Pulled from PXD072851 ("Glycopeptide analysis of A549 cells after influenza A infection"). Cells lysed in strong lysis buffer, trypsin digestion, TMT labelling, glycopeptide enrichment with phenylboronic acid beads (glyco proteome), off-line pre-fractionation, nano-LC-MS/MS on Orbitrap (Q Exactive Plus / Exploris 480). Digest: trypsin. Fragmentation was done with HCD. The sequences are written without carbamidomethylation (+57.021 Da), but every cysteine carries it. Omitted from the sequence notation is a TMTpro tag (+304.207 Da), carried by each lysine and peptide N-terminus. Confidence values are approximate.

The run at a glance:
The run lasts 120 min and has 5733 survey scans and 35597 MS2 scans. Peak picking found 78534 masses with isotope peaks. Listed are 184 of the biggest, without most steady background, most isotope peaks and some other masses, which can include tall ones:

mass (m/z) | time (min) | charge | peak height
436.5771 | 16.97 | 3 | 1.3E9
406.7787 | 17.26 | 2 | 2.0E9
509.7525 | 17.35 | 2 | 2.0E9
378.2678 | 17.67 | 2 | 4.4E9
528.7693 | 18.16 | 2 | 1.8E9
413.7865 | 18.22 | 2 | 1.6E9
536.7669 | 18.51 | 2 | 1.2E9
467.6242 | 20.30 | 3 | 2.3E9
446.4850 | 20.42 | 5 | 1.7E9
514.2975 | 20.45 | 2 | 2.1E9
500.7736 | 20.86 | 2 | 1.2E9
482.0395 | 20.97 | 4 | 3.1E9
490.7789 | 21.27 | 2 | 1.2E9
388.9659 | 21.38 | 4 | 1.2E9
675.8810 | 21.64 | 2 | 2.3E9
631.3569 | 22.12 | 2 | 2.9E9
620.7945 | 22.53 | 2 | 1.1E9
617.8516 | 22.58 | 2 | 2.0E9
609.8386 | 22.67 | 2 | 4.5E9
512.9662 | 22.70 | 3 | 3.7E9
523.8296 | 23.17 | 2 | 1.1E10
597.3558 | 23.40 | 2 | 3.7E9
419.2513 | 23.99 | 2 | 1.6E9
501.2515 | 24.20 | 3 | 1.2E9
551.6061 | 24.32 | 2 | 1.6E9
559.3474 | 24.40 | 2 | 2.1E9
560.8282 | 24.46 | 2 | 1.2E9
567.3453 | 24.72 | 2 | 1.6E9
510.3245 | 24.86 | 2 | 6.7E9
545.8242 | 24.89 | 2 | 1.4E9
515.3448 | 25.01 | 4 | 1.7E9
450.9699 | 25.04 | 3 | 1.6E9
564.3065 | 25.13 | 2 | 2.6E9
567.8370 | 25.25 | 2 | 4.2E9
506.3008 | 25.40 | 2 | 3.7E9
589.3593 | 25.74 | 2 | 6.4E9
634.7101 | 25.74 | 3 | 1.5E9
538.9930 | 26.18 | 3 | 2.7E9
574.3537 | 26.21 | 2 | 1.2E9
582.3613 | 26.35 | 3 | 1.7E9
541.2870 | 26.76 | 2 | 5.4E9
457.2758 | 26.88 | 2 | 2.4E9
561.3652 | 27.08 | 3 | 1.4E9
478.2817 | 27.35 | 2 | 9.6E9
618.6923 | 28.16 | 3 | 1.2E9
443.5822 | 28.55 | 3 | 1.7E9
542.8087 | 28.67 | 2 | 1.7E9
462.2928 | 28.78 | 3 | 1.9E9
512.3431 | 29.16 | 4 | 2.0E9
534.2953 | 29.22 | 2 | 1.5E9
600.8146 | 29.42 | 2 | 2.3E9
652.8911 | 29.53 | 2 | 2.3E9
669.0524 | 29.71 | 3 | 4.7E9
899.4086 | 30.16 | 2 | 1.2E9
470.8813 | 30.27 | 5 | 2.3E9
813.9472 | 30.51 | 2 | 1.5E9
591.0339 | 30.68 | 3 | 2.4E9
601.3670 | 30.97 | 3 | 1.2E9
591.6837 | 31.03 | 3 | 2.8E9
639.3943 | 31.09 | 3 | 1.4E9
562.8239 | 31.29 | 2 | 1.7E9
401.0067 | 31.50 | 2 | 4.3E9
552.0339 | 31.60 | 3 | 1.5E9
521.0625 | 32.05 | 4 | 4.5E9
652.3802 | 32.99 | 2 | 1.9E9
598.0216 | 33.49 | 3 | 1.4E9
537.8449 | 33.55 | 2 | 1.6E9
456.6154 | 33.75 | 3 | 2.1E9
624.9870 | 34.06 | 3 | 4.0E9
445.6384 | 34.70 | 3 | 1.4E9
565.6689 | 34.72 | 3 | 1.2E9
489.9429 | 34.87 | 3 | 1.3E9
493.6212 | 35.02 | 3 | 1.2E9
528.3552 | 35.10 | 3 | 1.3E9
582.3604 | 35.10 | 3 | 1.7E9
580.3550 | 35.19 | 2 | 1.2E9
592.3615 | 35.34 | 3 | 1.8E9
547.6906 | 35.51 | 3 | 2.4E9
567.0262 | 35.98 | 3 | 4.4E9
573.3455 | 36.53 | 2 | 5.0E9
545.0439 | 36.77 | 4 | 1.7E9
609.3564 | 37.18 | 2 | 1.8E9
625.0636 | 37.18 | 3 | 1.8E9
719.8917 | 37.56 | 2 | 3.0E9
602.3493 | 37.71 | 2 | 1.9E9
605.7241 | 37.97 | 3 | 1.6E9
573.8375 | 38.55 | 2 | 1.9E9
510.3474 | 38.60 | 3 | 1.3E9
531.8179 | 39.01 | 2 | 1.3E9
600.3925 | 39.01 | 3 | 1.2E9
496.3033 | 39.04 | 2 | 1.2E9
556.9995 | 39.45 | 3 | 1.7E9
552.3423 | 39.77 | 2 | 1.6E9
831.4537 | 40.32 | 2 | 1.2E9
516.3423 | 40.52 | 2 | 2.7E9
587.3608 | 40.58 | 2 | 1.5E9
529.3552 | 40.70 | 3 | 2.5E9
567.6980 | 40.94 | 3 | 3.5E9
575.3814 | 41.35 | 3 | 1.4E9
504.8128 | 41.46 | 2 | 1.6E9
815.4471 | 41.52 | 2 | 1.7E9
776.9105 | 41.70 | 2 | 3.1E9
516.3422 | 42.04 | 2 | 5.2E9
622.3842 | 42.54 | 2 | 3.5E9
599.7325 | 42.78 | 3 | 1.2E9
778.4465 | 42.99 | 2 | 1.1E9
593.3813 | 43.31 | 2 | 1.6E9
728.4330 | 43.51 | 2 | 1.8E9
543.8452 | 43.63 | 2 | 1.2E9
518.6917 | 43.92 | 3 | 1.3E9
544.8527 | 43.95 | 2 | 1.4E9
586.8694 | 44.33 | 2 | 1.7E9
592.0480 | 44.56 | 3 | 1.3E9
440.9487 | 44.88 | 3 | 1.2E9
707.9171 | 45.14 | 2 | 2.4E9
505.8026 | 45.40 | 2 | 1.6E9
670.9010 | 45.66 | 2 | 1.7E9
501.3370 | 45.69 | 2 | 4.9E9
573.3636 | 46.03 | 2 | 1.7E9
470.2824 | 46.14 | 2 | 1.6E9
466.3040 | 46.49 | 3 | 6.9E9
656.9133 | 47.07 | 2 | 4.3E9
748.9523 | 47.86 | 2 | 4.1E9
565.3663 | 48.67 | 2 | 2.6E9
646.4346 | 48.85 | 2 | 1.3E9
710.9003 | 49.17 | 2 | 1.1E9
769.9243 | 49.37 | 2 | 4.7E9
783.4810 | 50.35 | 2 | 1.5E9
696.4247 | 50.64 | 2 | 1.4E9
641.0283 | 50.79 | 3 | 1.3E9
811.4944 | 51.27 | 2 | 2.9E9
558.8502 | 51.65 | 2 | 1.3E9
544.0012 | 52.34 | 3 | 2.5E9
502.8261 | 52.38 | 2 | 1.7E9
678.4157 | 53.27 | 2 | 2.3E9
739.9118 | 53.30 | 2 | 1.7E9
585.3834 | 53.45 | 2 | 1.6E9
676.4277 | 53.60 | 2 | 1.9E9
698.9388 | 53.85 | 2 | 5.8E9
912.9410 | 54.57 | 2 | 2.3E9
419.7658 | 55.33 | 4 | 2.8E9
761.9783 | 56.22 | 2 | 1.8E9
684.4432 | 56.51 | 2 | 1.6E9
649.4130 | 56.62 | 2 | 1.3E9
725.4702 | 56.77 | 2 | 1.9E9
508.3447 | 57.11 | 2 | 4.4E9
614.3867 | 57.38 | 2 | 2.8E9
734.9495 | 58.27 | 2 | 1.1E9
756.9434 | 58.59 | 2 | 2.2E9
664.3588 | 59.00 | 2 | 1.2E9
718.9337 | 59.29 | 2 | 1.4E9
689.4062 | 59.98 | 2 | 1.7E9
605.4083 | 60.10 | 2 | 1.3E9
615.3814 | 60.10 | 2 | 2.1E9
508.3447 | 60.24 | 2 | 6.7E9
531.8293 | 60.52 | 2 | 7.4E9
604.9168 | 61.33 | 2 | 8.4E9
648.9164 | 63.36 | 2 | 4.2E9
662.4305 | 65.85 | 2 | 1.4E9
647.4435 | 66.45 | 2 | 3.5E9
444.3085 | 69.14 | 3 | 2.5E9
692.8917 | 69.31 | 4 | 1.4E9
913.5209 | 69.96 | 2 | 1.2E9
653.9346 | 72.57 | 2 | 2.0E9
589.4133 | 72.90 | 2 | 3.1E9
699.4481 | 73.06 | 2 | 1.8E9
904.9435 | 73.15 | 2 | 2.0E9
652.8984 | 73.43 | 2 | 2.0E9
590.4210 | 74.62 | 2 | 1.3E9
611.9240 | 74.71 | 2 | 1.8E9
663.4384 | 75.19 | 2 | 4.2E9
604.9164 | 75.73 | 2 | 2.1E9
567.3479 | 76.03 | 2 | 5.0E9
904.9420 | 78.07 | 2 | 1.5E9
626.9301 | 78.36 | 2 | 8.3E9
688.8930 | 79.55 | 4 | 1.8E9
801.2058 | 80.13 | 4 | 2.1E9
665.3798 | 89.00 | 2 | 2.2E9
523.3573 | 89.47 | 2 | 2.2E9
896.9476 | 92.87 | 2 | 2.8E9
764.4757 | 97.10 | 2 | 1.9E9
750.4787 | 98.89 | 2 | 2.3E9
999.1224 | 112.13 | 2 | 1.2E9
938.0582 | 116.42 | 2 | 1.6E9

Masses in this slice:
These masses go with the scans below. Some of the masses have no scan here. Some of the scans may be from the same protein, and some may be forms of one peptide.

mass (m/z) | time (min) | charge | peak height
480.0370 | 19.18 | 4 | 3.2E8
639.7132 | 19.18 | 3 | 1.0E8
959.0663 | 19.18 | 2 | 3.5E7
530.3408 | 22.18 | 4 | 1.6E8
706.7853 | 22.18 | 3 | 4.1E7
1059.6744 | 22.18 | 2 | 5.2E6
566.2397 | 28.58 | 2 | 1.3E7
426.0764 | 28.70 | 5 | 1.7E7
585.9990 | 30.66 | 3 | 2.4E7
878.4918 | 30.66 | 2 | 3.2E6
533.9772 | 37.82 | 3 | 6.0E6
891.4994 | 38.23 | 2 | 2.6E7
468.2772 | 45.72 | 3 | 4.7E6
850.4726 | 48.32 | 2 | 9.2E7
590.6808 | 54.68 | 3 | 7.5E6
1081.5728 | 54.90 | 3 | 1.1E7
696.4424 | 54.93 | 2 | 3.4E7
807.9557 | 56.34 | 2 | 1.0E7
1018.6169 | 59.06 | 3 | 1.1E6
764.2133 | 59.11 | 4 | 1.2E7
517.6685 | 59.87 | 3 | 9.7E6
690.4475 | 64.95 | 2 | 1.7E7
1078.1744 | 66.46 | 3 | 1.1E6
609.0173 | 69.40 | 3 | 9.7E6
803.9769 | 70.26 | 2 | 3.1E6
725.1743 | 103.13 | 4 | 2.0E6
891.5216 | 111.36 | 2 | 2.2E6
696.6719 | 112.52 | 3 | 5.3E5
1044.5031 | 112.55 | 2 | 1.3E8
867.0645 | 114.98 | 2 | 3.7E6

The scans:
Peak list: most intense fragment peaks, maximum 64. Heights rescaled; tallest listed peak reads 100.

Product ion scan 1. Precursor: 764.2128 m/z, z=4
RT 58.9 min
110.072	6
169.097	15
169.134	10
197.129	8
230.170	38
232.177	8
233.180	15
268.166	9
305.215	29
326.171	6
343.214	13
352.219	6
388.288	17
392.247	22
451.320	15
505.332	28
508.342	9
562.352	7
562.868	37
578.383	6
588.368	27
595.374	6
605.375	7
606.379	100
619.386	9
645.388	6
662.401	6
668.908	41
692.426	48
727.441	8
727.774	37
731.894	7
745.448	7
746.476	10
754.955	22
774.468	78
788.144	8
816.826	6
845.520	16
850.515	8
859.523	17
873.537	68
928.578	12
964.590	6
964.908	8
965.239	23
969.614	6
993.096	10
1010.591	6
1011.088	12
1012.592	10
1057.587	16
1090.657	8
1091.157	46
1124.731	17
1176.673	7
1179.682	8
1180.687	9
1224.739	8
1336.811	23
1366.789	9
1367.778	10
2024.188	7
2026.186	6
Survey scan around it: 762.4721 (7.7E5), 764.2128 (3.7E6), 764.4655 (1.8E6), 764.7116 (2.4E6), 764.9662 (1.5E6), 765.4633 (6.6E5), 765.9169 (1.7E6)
Rank 1: SLTPAVPVESKPDKPSGK
Assignment confidence: high, 99%
Peak identities: 606.379 b3, 774.468 b5, 873.537 b6, 692.426 y4, 1091.157 y12^2, 668.908 y7^2, 727.774 y12^3, 562.868 y5^2, 305.215 tag ion, 505.332 b2, 588.368 b3-H2O, 1336.811 y7, 392.247 b1, 1124.731 y5, 859.523 b11^2, 169.097 int. PA, 451.320 y1, 928.578 y9^2, 993.096 y10^2, 746.476 a5, 169.134 int. VP-CO, 508.342 y2, 619.386 y9^3, 1180.687 b9-H2O, 268.166 int. PAV, 788.144 b14^3, 197.129 int. VP, 1224.739 y15^2, 850.515 y16^3, 578.383 a3, 645.388 int. KPD, 326.171 int. PVE, 662.401 y10^3, 595.374 y3, 816.826 y15^3

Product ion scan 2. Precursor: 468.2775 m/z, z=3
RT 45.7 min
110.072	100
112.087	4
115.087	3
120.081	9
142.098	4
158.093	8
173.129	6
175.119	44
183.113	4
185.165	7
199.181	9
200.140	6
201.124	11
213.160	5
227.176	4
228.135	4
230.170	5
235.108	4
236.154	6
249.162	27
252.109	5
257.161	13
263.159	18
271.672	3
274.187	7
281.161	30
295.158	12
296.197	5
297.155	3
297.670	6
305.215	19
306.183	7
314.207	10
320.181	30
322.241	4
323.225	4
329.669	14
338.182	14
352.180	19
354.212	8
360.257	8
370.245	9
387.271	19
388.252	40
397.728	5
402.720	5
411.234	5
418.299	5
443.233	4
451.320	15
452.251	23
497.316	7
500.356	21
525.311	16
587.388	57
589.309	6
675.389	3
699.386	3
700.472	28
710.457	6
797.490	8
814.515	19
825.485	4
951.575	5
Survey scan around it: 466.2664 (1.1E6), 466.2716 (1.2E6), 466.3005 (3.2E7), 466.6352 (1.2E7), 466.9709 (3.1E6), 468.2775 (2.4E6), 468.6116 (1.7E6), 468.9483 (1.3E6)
Rank 1: M[+15.9949]HNLSILVR
Assignment confidence: high, 99%
Peak identities: 110.072 immonium H, 587.388 y5, 175.119 y1, 700.472 y6, 452.251 b1, 500.356 y4, 814.515 y7, 387.271 y3, 352.180 b3^2, 305.215 tag ion, 525.311 b2-CH4SO, 257.161 y2-NH3, 295.158 b2^2, 201.124 int. LS, 314.207 int. LSI, 199.181 int. IL-CO, 370.245 y3-NH3, 158.093 y1-NH3, 797.490 y7-NH3, 274.187 y2, 185.165 int. LV-CO, 200.140 int. NL-CO, 173.129 int. LS-CO, 589.309 b2, 213.160 int. LV, 296.197 int. LSI-H2O, 252.109 int. HN, 951.575 y8, 112.087 immonium R-NH3, 443.233 b5-H2O^2, 227.176 int. IL, 183.113 int. LS-H2O, 228.135 int. NL

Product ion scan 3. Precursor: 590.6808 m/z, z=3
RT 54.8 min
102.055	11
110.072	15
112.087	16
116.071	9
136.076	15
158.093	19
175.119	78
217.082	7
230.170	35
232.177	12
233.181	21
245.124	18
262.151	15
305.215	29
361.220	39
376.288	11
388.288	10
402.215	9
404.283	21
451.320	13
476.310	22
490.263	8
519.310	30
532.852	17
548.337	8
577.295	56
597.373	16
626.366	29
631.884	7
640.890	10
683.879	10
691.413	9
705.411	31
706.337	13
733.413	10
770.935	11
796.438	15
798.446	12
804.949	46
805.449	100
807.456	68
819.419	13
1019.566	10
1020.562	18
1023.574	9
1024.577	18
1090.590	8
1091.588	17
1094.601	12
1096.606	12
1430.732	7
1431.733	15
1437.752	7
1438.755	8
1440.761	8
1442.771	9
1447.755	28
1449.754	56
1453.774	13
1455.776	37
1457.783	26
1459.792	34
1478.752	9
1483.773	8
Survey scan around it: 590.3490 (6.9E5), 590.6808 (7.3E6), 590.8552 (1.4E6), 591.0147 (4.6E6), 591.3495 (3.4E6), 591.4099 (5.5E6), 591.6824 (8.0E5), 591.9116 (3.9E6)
Rank 1: VDKLESEVSR
Assignment confidence: high, 99%
Peak identities: 175.119 y1, 577.295 y5, 361.220 y3, 705.411 b7^2, 519.310 b2, 305.215 tag ion, 626.366 y8^2, 476.310 b3^2, 404.283 b1, 158.093 y1-NH3, 245.124 y2-NH3, 532.852 b4^2, 597.373 b5^2, 112.087 immonium R-NH3, 262.151 y2, 706.337 y6, 819.419 y7, 376.288 a1, 102.055 immonium E, 640.890 b6^2, 683.879 y9^2, 490.263 y4, 631.884 b6-H2O^2

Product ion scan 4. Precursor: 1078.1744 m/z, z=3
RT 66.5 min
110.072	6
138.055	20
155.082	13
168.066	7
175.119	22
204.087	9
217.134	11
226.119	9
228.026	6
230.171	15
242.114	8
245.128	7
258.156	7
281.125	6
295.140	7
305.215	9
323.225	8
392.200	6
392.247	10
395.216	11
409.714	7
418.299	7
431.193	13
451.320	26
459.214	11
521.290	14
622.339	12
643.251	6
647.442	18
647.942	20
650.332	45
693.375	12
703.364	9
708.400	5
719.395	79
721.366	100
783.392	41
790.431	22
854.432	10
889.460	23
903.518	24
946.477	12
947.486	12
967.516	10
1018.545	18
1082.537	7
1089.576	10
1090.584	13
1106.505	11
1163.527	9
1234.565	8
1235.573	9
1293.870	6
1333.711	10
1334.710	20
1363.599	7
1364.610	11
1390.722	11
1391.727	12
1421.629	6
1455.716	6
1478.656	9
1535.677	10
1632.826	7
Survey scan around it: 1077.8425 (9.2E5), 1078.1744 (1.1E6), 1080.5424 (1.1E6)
Rank 1: SEEAPAGCGAEGGGPGSGPFADLAPGAVHM[+15.9949]R as its M+3 isotope
Assignment confidence: high, 98%
Peak identities: 721.366 b4, 719.395 y7-CH4SO, 650.332 b3, 783.392 y7, 903.518 y9-CH4SO, 889.460 b6, 790.431 y8-CH4SO, 175.119 y1, 1018.545 y10-CH4SO, 521.290 b2, 431.193 int. PFAD, 1090.584 y11-CH4SO+i, 1391.727 y14-CH4SO+i, 947.486 b7+i, 693.375 a4, 622.339 a3, 946.477 b7, 395.216 y3-CH4SO, 459.214 y3, 1390.722 y14-CH4SO, 1106.505 b8, 1364.610 b11+i, 854.432 y8, 967.516 y9, 392.247 b1, 1089.576 y11-CH4SO, 1235.573 b10+i, 226.119 int. PAG, 1163.527 b9, 305.215 tag ion, 703.364 b4-H2O, 1234.565 b10, 242.114 int. PGS, 1363.599 b11, 258.156 y2-CH4SO, 1082.537 y10, 110.072 immonium H, 392.200 y7^2

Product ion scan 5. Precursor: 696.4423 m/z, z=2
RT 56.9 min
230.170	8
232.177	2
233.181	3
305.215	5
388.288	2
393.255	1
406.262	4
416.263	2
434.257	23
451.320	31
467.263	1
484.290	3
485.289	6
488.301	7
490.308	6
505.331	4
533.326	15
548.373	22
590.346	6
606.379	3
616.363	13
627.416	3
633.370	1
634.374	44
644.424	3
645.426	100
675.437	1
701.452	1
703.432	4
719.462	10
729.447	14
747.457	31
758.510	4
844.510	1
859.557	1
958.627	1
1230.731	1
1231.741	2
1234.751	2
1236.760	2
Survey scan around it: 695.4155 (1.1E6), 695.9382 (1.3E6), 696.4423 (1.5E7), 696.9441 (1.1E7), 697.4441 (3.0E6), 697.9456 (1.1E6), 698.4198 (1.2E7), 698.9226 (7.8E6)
Rank 1: EVTIPPK
Assignment confidence: high, 99%
Peak identities: 645.426 y3, 634.374 b3, 747.457 b4, 451.320 y1, 434.257 b1, 548.373 y2, 533.326 b2, 729.447 b4-H2O, 616.363 b3-H2O, 719.462 a4, 305.215 tag ion, 406.262 a1, 758.510 y4, 505.331 a2, 627.416 y3-H2O, 606.379 a3, 844.510 b5, 958.627 y6, 859.557 y5

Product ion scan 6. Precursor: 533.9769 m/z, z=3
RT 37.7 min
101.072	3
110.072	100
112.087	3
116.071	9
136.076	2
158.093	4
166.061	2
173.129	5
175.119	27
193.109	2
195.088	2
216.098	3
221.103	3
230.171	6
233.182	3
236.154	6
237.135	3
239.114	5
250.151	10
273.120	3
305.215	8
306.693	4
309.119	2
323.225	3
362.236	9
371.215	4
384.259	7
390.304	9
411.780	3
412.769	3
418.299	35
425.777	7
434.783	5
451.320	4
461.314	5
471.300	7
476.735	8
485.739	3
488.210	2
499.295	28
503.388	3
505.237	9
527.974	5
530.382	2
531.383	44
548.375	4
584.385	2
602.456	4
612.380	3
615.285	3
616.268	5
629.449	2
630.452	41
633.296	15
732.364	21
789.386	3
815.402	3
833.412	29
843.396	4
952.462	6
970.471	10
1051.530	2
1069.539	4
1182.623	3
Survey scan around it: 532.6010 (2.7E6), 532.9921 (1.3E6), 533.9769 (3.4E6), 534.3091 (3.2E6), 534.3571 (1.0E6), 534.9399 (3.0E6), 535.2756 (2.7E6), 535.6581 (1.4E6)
Rank 1: IIVHTVQSQDR
Assignment confidence: high, 99%
Peak identities: 110.072 immonium H, 531.383 b2, 630.452 b3, 418.299 b1, 833.412 y7, 175.119 y1, 732.364 y6, 633.296 y5, 970.471 y8, 390.304 a1, 505.237 y4, 476.735 y8-H2O^2, 305.215 tag ion, 425.777 b5-H2O^2, 384.259 b4^2, 952.462 y8-H2O, 616.268 y5-NH3, 434.783 b5^2, 239.114 int. HT, 527.974 precursor-H2O^3, 1069.539 y9, 158.093 y1-NH3, 602.456 a3, 615.285 y5-H2O, 503.388 a2, 273.120 y2-NH3, 237.135 int. VH, 101.072 immonium Q, 1182.623 y10, 815.402 y7-H2O, 221.103 int. HT-H2O, 112.087 immonium R-NH3, 485.739 y8^2, 216.098 int. QS, 488.210 y4-NH3, 1051.530 y9-H2O

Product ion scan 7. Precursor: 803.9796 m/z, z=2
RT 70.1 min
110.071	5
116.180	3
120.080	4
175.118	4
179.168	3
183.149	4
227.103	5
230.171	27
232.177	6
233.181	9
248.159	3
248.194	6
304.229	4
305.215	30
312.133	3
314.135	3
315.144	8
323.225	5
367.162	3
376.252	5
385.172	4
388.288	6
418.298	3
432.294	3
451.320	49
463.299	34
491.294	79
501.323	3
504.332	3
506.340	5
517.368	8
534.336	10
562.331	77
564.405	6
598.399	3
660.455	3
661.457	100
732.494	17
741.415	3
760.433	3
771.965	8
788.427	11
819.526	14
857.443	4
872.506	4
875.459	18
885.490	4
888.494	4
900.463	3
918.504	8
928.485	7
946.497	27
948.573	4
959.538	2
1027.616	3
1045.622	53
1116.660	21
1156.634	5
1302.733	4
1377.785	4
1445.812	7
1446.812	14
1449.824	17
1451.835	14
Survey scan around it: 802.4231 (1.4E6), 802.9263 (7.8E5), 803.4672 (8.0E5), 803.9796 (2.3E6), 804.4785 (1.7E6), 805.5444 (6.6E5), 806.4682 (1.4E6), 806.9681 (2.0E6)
Rank 1: WAPESAPLK
Assignment confidence: high, 99%
Peak identities: 661.457 y3, 491.294 b1, 562.331 b2, 1045.622 y7, 451.320 y1, 463.299 a1, 305.215 tag ion, 946.497 b6, 1116.660 y8, 875.459 b5, 732.494 y4, 819.526 y5, 788.427 b4, 534.336 a2, 918.504 a6, 928.485 b6-H2O, 564.405 y2, 227.103 int. PE, 1156.634 b8, 948.573 y6, 385.172 int. APES, 857.443 b5-H2O, 314.135 int. PES, 760.433 a4, 1027.616 y7-H2O

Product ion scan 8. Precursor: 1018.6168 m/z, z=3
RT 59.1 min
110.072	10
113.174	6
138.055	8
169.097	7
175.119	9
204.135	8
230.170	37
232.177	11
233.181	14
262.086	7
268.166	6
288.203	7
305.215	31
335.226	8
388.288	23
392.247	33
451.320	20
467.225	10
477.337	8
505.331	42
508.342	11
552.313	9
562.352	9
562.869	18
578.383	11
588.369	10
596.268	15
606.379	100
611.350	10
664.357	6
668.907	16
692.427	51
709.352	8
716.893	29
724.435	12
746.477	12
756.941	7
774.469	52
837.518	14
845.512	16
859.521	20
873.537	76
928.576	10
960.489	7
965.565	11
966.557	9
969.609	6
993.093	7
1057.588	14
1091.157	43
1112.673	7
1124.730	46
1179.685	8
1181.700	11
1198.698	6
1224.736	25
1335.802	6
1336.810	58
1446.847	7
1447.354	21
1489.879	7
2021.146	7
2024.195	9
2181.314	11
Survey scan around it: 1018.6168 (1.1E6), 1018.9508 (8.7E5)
The same neutral mass as scan 1, at another charge and at about the same time. Shared peaks include that scan's y5, y5^2, y7, y7^2, y9^2, y10^2, y12^2 and y15^2.
Rank 1: SLTPAVPVESKPDKPSGK
Assignment confidence: high, 99%
Peak identities: 606.379 b3, 873.537 b6, 1336.810 y7, 774.469 b5, 692.427 y4, 1124.730 y5, 1091.157 y12^2, 505.331 b2, 392.247 b1, 305.215 tag ion, 1224.736 y15^2, 859.521 b11^2, 451.320 y1, 562.869 y5^2, 668.907 y7^2, 746.477 a5, 578.383 a3, 965.565 b13^2, 2181.314 y12, 508.342 y2, 588.369 b3-H2O, 928.576 y9^2, 477.337 a2, 993.093 y10^2, 169.097 int. PA, 1198.698 b9, 268.166 int. PAV

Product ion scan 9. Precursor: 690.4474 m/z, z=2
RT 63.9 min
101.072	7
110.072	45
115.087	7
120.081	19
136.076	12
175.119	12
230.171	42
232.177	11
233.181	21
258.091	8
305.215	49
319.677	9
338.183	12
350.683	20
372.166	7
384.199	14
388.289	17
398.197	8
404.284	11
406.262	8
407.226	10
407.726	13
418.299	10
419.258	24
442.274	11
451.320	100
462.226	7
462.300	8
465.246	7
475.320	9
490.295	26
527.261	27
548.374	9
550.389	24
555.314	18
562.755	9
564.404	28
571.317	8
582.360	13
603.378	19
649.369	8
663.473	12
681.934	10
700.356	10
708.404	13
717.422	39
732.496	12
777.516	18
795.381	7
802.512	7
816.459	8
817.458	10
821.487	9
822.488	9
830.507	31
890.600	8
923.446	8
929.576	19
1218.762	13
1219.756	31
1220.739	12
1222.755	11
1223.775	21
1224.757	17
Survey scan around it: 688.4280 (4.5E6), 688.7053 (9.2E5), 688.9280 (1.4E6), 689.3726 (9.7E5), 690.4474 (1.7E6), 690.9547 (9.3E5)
Rank 1: NALNIVK
Assignment confidence: high, 99%
Peak identities: 451.320 y1, 305.215 tag ion, 717.422 b4, 830.507 b5, 490.295 b2, 419.258 b1, 550.389 y2, 603.378 b3, 929.576 b6, 777.516 y4, 663.473 y3, 681.934 precursor-NH3^2, 890.600 y5, 462.300 a2, 802.512 a5

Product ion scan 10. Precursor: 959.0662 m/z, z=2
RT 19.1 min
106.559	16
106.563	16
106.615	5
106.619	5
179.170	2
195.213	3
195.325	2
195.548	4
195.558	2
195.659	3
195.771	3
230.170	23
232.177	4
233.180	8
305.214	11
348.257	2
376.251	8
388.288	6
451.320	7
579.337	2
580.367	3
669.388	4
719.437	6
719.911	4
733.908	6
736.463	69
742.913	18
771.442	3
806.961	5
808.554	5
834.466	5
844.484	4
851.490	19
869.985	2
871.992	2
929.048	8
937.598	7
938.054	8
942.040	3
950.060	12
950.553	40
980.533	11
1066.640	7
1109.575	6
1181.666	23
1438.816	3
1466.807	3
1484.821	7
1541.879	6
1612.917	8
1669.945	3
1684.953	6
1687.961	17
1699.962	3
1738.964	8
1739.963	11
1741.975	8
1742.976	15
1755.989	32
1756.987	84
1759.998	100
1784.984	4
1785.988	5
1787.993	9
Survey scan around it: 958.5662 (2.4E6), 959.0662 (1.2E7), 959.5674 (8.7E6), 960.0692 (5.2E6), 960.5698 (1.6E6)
Rank 1: AKEEDREK
Assignment confidence: high, 99%
Peak identities: 736.463 y3, 950.553 precursor-NH3^2, 1181.666 b5, 851.490 y4, 950.060 precursor-H2O^2, 305.214 tag ion, 980.533 y5, 376.251 b1, 1066.640 b4, 451.320 y1, 937.598 b3, 719.437 y3-NH3, 1541.879 y7, 1109.575 y6, 733.908 b7^2, 808.554 b2, 834.466 y4-NH3, 669.388 b6^2, 771.442 y7^2, 580.367 y2, 1466.807 b7, 1438.816 a7, 348.257 a1

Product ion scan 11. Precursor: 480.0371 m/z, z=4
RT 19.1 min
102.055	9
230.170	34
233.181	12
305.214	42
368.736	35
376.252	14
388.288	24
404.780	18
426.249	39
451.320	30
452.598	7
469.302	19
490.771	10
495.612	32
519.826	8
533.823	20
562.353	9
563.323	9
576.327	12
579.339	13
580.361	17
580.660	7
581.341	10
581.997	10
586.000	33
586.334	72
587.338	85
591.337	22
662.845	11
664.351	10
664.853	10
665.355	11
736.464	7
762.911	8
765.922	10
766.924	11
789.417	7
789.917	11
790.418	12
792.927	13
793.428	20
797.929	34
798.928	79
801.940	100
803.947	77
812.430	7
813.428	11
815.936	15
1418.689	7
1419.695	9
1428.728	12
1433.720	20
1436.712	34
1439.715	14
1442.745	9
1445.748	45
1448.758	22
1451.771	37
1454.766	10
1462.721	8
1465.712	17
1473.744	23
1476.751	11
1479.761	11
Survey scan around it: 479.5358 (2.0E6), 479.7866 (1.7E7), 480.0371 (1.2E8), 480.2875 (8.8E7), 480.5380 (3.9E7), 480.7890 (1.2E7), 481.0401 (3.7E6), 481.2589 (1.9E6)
Same neutral mass as scan 10, in a different charge state and at about the same time. The peaks in common include scan 10's b1, y1, y2 and y3.
Rank 1: AKEEDREK
Assignment confidence: high, 99%
Peak identities: 305.214 tag ion, 426.249 y4^2, 368.736 y3^2, 451.320 y1, 591.337 b5^2, 533.823 b4^2, 469.302 b3^2, 404.780 b2^2, 580.361 y2, 376.252 b1, 490.771 y5^2, 562.353 y2-H2O, 102.055 immonium E, 736.464 y3

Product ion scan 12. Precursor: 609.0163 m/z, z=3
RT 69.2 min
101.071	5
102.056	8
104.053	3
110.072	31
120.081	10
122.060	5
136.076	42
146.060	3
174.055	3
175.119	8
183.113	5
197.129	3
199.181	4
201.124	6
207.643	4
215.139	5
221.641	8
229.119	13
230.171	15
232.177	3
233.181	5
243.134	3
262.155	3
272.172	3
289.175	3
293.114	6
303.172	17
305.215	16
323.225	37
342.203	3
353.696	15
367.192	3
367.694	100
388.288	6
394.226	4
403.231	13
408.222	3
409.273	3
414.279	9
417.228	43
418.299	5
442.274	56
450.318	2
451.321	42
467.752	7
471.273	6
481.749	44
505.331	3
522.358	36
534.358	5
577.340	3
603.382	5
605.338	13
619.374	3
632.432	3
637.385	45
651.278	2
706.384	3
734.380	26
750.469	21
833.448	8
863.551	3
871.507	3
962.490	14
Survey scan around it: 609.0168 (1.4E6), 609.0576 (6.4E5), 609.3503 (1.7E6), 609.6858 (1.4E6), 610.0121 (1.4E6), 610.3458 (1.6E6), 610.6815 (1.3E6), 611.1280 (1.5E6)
Rank 1: HYEVEILDAK
Assignment confidence: high, 99%
Peak identities: 367.694 b3^2, 442.274 b1, 637.385 y3, 481.749 b5^2, 417.228 b4^2, 136.076 immonium Y, 451.321 y1, 522.358 y2, 110.072 immonium H, 734.380 b3, 750.469 y4, 303.172 b2^2, 305.215 tag ion, 962.490 b5, 605.338 b2, 229.119 int. EV, 414.279 a1, 833.448 b4, 102.056 immonium E, 221.641 b1^2, 293.114 int. YE, 201.124 int. EV-CO, 215.139 int. EI-CO, 577.340 a2, 505.331 y2-NH3, 619.374 y3-H2O, 706.384 a3, 342.203 int. VEI, 863.551 y5, 408.222 b4-H2O^2, 243.134 int. EI

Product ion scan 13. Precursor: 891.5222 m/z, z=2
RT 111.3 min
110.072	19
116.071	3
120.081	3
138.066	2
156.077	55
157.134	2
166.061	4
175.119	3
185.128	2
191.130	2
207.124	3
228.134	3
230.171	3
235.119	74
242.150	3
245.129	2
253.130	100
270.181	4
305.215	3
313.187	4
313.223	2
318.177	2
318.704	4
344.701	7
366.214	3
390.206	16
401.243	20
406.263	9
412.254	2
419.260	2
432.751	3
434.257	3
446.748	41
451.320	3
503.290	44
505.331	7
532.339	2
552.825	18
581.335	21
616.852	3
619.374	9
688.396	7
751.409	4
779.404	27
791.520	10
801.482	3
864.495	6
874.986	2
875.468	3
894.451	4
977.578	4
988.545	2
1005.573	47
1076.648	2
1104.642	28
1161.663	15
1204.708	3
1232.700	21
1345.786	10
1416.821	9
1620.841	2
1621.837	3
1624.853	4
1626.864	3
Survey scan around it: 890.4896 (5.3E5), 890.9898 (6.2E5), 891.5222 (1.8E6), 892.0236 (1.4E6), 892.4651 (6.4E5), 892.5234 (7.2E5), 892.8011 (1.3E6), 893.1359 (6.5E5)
Rank 1: TVNCLLVGAIAIPH
Assignment confidence: high, 99%
Peak identities: 253.130 y2, 235.119 y2-H2O, 156.077 y1, 1005.573 b6, 1104.642 b7, 779.404 b4, 1232.700 b9, 110.072 immonium H, 1161.663 b8, 1345.786 b10, 1416.821 b11, 619.374 b3, 406.263 b1, 505.331 b2, 977.578 a6, 270.181 int. LVG, 751.409 a4, 313.187 int. GAIA, 242.150 int. GAI, 366.214 y3, 305.215 tag ion, 1204.708 a9, 228.134 int. VGA, 875.468 b5-NH3, 1076.648 a7, 185.128 int. AI, 988.545 b6-NH3, 138.066 y1-H2O, 157.134 int. AI-CO

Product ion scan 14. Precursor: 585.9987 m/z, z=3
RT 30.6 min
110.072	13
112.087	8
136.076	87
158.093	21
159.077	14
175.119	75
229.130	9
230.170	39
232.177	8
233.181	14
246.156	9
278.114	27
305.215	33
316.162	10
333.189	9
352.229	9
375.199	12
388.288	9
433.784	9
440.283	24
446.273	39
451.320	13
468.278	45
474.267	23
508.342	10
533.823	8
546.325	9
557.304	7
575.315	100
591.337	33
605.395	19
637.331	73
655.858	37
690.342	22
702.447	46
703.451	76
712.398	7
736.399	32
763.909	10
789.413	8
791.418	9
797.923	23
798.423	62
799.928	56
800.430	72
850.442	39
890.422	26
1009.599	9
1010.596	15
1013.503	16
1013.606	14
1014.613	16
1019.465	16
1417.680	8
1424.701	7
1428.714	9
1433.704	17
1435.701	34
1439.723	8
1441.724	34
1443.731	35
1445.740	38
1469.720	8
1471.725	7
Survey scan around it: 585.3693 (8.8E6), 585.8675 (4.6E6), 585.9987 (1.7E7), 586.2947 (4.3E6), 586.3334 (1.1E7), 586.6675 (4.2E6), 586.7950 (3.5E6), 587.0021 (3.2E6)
Rank 1: KEAEDELSAR
Assignment confidence: high, 99%
Peak identities: 575.315 y5, 175.119 y1, 446.273 y4, 655.858 b6^2, 591.337 b5^2, 305.215 tag ion, 890.422 y8, 690.342 y6, 158.093 y1-NH3, 1019.465 y9, 316.162 y3-NH3, 333.189 y3, 433.784 b2^2, 246.156 y2, 229.130 y2-NH3, 533.823 b4^2, 112.087 immonium R-NH3, 712.398 b7^2, 557.304 y5-H2O

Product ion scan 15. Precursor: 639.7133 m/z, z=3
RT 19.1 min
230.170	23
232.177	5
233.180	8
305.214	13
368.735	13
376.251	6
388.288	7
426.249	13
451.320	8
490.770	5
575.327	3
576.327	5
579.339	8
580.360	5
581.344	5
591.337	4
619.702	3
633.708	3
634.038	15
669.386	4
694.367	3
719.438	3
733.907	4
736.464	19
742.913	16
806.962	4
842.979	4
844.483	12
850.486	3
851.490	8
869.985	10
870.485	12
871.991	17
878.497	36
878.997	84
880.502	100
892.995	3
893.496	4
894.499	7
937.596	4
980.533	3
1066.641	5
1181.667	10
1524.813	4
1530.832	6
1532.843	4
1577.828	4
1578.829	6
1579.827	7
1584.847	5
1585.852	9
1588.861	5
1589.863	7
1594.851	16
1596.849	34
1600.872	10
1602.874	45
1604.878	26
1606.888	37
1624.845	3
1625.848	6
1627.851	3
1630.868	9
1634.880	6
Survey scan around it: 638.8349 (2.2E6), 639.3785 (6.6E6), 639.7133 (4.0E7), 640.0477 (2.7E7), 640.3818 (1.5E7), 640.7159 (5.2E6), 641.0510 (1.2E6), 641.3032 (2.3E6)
The same neutral mass as scan 10, at another charge and at about the same time. Recurring here: that scan's b5, b6^2, b7^2, y1, y2, y3, y4 and y5.
Rank 1: AKEEDREK
Assignment confidence: high, 99%
Peak identities: 736.464 y3, 634.038 precursor-NH3^3, 305.214 tag ion, 368.735 y3^2, 426.249 y4^2, 1181.667 b5, 451.320 y1, 851.490 y4, 376.251 b1, 1066.641 b4, 490.770 y5^2, 580.360 y2, 937.596 b3, 591.337 b5^2, 733.907 b7^2, 669.386 b6^2, 980.533 y5, 633.708 precursor-H2O^3, 719.438 y3-NH3

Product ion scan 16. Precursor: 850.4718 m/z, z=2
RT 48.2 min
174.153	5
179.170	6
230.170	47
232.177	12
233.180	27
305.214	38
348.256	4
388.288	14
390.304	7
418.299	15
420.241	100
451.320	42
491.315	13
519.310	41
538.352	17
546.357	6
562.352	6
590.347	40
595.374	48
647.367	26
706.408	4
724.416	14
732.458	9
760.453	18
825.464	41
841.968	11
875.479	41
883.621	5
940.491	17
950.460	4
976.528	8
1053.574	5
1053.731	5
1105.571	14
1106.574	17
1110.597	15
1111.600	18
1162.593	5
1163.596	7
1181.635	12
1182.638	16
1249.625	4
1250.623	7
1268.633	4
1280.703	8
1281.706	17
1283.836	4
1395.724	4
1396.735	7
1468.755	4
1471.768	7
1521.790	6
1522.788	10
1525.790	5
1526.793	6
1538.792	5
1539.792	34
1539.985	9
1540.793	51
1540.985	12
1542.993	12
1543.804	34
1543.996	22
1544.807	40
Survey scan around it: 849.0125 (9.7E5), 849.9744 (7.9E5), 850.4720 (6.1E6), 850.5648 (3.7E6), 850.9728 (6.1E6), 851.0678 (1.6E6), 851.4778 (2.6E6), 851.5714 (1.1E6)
Rank 1: DVAGLDTEGSK
Assignment confidence: high, 99%
Peak identities: 420.241 b1, 595.374 y3, 451.320 y1, 519.310 b2, 825.464 y5, 875.479 b6, 590.347 b3, 305.214 tag ion, 647.367 b4, 1111.600 y8+i, 760.453 b5, 940.491 y6, 538.352 y2, 1106.574 b8+i, 1182.638 y9+i, 1110.597 y8, 1105.571 b8, 724.416 y4, 491.315 a2, 1181.635 y9, 732.458 a5, 1280.703 y10, 976.528 b7, 562.352 a3, 1162.593 b9, 1053.574 y7, 1249.625 b10, 706.408 y4-H2O

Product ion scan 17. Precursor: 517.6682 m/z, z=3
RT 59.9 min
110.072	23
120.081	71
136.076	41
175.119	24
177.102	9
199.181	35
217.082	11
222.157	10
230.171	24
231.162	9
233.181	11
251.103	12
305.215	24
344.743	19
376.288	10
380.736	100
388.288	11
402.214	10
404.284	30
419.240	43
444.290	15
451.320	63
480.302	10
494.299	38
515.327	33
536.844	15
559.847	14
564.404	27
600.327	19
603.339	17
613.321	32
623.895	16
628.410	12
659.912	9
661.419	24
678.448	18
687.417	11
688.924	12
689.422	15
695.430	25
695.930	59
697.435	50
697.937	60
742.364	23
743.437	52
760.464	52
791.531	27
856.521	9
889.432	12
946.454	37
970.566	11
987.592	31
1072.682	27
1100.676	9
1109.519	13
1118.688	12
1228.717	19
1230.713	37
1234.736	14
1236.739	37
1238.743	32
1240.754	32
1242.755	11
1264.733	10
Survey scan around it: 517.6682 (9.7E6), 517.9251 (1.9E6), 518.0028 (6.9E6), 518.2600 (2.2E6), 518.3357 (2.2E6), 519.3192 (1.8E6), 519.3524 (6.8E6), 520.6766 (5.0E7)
Rank 1: RALDLNLK
Assignment confidence: high, 99%
Peak identities: 380.736 b4^2, 451.320 y1, 743.437 b4-NH3, 760.464 b4, 494.299 b6^2, 515.327 b2-NH3, 987.592 b6, 791.531 y4, 564.404 y2, 1072.682 a7, 661.419 y3-NH3, 305.215 tag ion, 678.448 y3, 628.410 b3-NH3, 970.566 b6-NH3, 231.162 b1^2, 856.521 b5-NH3, 1100.676 b7

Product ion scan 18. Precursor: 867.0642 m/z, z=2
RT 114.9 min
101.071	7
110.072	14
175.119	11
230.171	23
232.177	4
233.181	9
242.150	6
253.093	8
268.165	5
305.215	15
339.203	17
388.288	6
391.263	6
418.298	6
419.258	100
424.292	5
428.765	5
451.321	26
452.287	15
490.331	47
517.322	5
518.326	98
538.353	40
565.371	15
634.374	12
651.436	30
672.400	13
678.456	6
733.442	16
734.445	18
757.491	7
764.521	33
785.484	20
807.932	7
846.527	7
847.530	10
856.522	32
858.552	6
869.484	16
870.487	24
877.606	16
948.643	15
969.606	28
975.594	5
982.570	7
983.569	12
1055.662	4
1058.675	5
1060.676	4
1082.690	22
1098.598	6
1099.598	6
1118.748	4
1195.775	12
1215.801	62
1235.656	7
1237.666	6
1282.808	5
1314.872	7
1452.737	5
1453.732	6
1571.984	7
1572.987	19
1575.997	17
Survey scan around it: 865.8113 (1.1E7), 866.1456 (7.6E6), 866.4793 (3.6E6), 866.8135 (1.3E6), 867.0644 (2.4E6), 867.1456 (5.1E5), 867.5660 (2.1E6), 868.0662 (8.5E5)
Rank 1: NVPGLAILLSK
Assignment confidence: high, 99%
Peak identities: 419.258 b1, 518.326 b2, 1215.801 y9, 490.331 a2, 538.353 y2, 764.521 y4, 856.522 b6, 651.436 y3, 969.606 b7, 451.321 y1, 1082.690 b8, 785.484 b5, 339.203 int. PGLA, 877.606 y5, 565.371 int. PGLAIL, 452.287 int. PGLAI, 305.215 tag ion, 948.643 y6, 672.400 b4, 1195.775 b9, 1314.872 y10, 757.491 a5, 858.552 precursor-NH3^2, 391.263 a1, 242.150 int. GLA, 268.165 int. PGL, 1282.808 b10, 1118.748 y8

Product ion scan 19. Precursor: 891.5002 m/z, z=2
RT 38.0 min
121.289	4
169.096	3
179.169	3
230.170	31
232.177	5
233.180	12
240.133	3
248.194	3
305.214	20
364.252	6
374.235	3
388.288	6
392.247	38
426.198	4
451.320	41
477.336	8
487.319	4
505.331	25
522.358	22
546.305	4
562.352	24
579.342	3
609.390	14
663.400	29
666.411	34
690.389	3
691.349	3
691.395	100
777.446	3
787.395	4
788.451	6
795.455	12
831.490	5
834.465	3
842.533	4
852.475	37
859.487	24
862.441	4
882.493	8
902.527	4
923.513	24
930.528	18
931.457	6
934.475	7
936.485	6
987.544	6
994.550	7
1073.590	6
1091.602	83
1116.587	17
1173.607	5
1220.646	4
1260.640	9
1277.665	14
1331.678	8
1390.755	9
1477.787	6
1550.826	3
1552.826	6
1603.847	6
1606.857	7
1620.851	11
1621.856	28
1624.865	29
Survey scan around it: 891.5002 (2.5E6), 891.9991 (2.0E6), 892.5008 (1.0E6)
Rank 1: SLGEPAAGEGSAK
Assignment confidence: high, 99%
Peak identities: 691.395 b4, 1091.602 y9, 451.320 y1, 392.247 b1, 852.475 y6, 666.411 y4, 663.400 a4, 505.331 b2, 923.513 y7, 562.352 b3, 859.487 b6, 522.358 y2, 305.214 tag ion, 930.528 b7, 1116.587 b9, 609.390 y3, 1277.665 y11, 795.455 y5, 1260.640 b11, 1390.755 y12, 477.336 a2, 882.493 precursor-H2O^2, 1331.678 b12, 994.550 y8, 1073.590 y9-H2O, 364.252 a1, 788.451 b5, 987.544 b8, 831.490 a6, 1173.607 b10, 546.305 y9^2, 487.319 b2-H2O, 426.198 int. PAAGE, 1220.646 y10, 902.527 a7, 777.446 y5-H2O, 240.133 int. PAA, 169.096 int. PA, 834.465 y6-H2O

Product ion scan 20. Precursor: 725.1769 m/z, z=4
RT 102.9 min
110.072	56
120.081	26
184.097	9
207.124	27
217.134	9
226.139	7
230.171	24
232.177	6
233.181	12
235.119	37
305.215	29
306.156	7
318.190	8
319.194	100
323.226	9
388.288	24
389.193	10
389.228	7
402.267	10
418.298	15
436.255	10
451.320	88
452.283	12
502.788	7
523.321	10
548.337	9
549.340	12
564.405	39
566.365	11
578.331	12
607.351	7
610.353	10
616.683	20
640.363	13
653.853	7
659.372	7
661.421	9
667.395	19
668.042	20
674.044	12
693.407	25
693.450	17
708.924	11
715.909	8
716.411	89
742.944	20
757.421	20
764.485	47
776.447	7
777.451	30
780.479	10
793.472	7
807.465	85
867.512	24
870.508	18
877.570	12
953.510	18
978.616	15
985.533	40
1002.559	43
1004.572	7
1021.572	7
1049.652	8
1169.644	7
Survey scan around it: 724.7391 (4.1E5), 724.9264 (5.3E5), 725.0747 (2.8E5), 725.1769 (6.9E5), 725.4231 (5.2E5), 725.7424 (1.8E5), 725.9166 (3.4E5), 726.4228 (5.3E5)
Rank 1: LCFLDKVEPHATIAEIK as its M+1 isotope
Assignment confidence: high, 99%
Peak identities: 451.320 y1, 807.465 b8^2, 110.072 immonium H, 764.485 y4, 564.405 y2, 777.451 int. DKVE+i, 305.215 tag ion, 120.081 immonium F, 693.407 b6^2, 616.683 b10^3, 742.944 b7^2, 953.510 b5, 693.450 y3, 418.298 b1, 978.616 y6, 640.363 b11^3, 674.044 b12^3, 877.570 y5, 578.331 b2, 661.421 int. LDK, 1049.652 y7, 306.156 int. PHA, 776.447 int. DKVE

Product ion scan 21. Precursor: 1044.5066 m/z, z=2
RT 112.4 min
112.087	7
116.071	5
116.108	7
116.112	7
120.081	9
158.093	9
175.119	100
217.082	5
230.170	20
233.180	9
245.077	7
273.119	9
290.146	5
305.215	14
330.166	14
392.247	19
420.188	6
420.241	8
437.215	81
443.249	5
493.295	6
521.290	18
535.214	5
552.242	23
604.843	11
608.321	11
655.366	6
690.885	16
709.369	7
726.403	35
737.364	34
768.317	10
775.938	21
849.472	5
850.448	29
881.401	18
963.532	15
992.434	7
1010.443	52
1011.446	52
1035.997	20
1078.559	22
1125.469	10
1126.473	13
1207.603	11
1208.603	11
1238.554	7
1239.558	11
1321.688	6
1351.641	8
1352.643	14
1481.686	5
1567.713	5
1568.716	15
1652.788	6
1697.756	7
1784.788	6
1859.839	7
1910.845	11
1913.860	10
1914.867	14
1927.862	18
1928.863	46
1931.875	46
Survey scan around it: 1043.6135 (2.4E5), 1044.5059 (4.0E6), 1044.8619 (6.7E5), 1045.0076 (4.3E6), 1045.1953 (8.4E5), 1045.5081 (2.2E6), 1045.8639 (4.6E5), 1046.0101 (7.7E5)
Rank 1: SESELIDELSEDFDR
Assignment confidence: high, 99%
Peak identities: 175.119 y1, 437.215 y3, 1011.446 y8+i, 1010.443 y8, 737.364 b4, 850.448 b5, 552.242 y4, 1078.559 b7, 1035.997 precursor-NH3^2, 392.247 b1, 881.401 y7, 521.290 b2, 963.532 b6, 305.215 tag ion, 330.166 int. SEL, 1126.473 y9+i, 1208.603 b8+i, 1207.603 b8, 608.321 b3, 768.317 y6, 1125.469 y9, 120.081 immonium F, 273.119 y2-NH3, 158.093 y1-NH3, 1351.641 y11, 992.434 y8-H2O, 709.369 a4, 1238.554 y10, 112.087 immonium R-NH3, 245.077 int. DE, 493.295 a2, 420.188 y3-NH3, 290.146 y2, 535.214 y4-NH3, 1567.713 y13, 443.249 int. SELI, 217.082 int. ES

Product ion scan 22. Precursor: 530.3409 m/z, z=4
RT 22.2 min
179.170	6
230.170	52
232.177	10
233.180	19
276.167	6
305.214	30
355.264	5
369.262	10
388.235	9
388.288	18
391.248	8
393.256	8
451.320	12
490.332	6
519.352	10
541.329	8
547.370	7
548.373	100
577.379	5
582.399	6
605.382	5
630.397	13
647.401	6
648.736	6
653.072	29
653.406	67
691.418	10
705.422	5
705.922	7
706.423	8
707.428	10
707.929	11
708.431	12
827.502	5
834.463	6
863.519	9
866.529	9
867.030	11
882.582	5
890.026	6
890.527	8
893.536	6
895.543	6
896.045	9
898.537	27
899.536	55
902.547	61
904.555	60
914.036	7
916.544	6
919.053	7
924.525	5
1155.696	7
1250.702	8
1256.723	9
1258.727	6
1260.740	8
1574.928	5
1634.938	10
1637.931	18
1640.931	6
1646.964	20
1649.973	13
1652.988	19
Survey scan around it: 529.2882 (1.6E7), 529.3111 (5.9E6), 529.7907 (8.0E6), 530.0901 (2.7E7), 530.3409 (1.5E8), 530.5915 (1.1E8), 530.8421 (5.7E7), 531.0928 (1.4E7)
Rank 1: KSQEGKPK
Assignment confidence: high, 99%
Peak identities: 548.373 y2, 305.214 tag ion, 451.320 y1, 519.352 y4^2, 691.418 y7^2, 369.262 b1^2, 541.329 b4^2

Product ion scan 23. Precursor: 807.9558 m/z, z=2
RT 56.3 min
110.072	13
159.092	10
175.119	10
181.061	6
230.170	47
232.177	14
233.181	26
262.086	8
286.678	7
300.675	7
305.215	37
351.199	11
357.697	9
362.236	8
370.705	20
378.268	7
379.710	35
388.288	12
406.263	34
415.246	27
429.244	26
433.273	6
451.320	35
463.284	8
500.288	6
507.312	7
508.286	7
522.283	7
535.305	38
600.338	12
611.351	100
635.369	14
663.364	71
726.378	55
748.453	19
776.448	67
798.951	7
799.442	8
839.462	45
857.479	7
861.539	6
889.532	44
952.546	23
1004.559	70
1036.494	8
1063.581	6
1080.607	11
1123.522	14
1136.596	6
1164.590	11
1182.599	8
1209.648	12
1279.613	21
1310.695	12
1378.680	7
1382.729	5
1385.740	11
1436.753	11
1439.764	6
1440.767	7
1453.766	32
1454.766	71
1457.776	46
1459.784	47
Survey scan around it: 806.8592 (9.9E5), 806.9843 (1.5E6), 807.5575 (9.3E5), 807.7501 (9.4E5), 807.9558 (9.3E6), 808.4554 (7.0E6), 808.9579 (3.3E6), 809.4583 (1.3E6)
Rank 1: TEQLLDCK
Assignment confidence: high, 99%
Peak identities: 611.351 y2, 663.364 b3, 1004.559 b6, 776.448 b4, 726.378 y3, 839.462 y4, 889.532 b5, 535.305 b2, 305.215 tag ion, 451.320 y1, 406.263 b1, 952.546 y5, 748.453 a4, 635.369 a3, 1209.648 y7, 1080.607 y6, 1164.590 b7, 799.442 precursor-NH3^2, 798.951 precursor-H2O^2, 378.268 a1, 507.312 a2, 861.539 a5, 1063.581 y6-NH3, 1136.596 a7

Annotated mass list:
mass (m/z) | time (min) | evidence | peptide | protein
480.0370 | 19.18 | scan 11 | AKEEDREK | CAST
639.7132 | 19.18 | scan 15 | AKEEDREK | CAST
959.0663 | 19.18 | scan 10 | AKEEDREK | CAST
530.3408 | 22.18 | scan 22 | KSQEGKPK | CAST
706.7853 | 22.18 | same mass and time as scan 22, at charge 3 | KSQEGKPK | CAST
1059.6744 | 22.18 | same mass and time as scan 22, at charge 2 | KSQEGKPK | CAST
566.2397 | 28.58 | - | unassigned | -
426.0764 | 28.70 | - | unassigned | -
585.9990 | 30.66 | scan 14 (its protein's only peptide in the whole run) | KEAEDELSAR | LONP1 (rests on one peptide)
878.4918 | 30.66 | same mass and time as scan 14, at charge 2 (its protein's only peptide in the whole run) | KEAEDELSAR | LONP1 (rests on one peptide)
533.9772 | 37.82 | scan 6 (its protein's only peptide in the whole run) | IIVHTVQSQDR | CHUK (rests on one peptide)
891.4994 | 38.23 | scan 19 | SLGEPAAGEGSAK | RPP25
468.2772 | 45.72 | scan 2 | M[+15.9949]HNLSILVR | CCDC88A
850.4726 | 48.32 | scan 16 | DVAGLDTEGSK | SPAG9
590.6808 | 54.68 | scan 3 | VDKLESEVSR | CCDC88A
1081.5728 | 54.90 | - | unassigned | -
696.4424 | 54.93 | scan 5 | EVTIPPK | CAST
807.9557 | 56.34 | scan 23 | TEQLLDCK | CCDC88A
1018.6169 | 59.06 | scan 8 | SLTPAVPVESKPDKPSGK | CAST
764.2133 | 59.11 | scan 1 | SLTPAVPVESKPDKPSGK | CAST
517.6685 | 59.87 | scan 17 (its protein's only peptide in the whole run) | RALDLNLK | UQCRB (rests on one peptide)
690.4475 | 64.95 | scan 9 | NALNIVK | SPAG9
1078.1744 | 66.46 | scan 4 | SEEAPAGCGAEGGGPGSGPFADLAPGAVHM[+15.9949]R as its M+3 isotope | RPP25
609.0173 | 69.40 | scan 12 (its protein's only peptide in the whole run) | HYEVEILDAK | TECR (rests on one peptide)
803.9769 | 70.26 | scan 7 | WAPESAPLK | CFL1 (or a close relative)
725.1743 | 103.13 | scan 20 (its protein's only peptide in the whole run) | LCFLDKVEPHATIAEIK as its M+1 isotope | TECR (rests on one peptide)
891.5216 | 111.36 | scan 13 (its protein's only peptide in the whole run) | TVNCLLVGAIAIPH | NOL9 (rests on one peptide)
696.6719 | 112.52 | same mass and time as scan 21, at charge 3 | SESELIDELSEDFDR | CAST
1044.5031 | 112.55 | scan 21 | SESELIDELSEDFDR | CAST
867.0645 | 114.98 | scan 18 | NVPGLAILLSK | RPP25

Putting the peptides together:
- Scans 1, 5, 8, 10, 11, 15, 21 and 22: 5 peptides of Calpastatin (CAST, P20810). These scans cover residues 51-58, 133-150, 198-204, 364-378 and 462-469 of its 708 residues.
- Scans 2, 3 and 23: 3 peptides of Girdin (CCDC88A, Q3V6T2). These scans cover residues 76-84, 271-278 and 322-331 of its 1871 residues.
- Scans 4, 18 and 19: 3 peptides of Ribonuclease P protein subunit p25 (RPP25, Q9BUL9). These scans cover residues 9-39, 131-141 and 172-184 of its 199 residues.
- Scans 9 and 16: 2 peptides of C-Jun-amino-terminal kinase-interacting protein 4 (SPAG9, O60271). These scans cover residues 425-431 and 715-725 of its 1321 residues.
- Scans 12 and 20: 2 peptides of Very-long-chain enoyl-CoA reductase (TECR, Q9NZ01). These scans cover residues 3-12 and 17-33 of its 308 residues.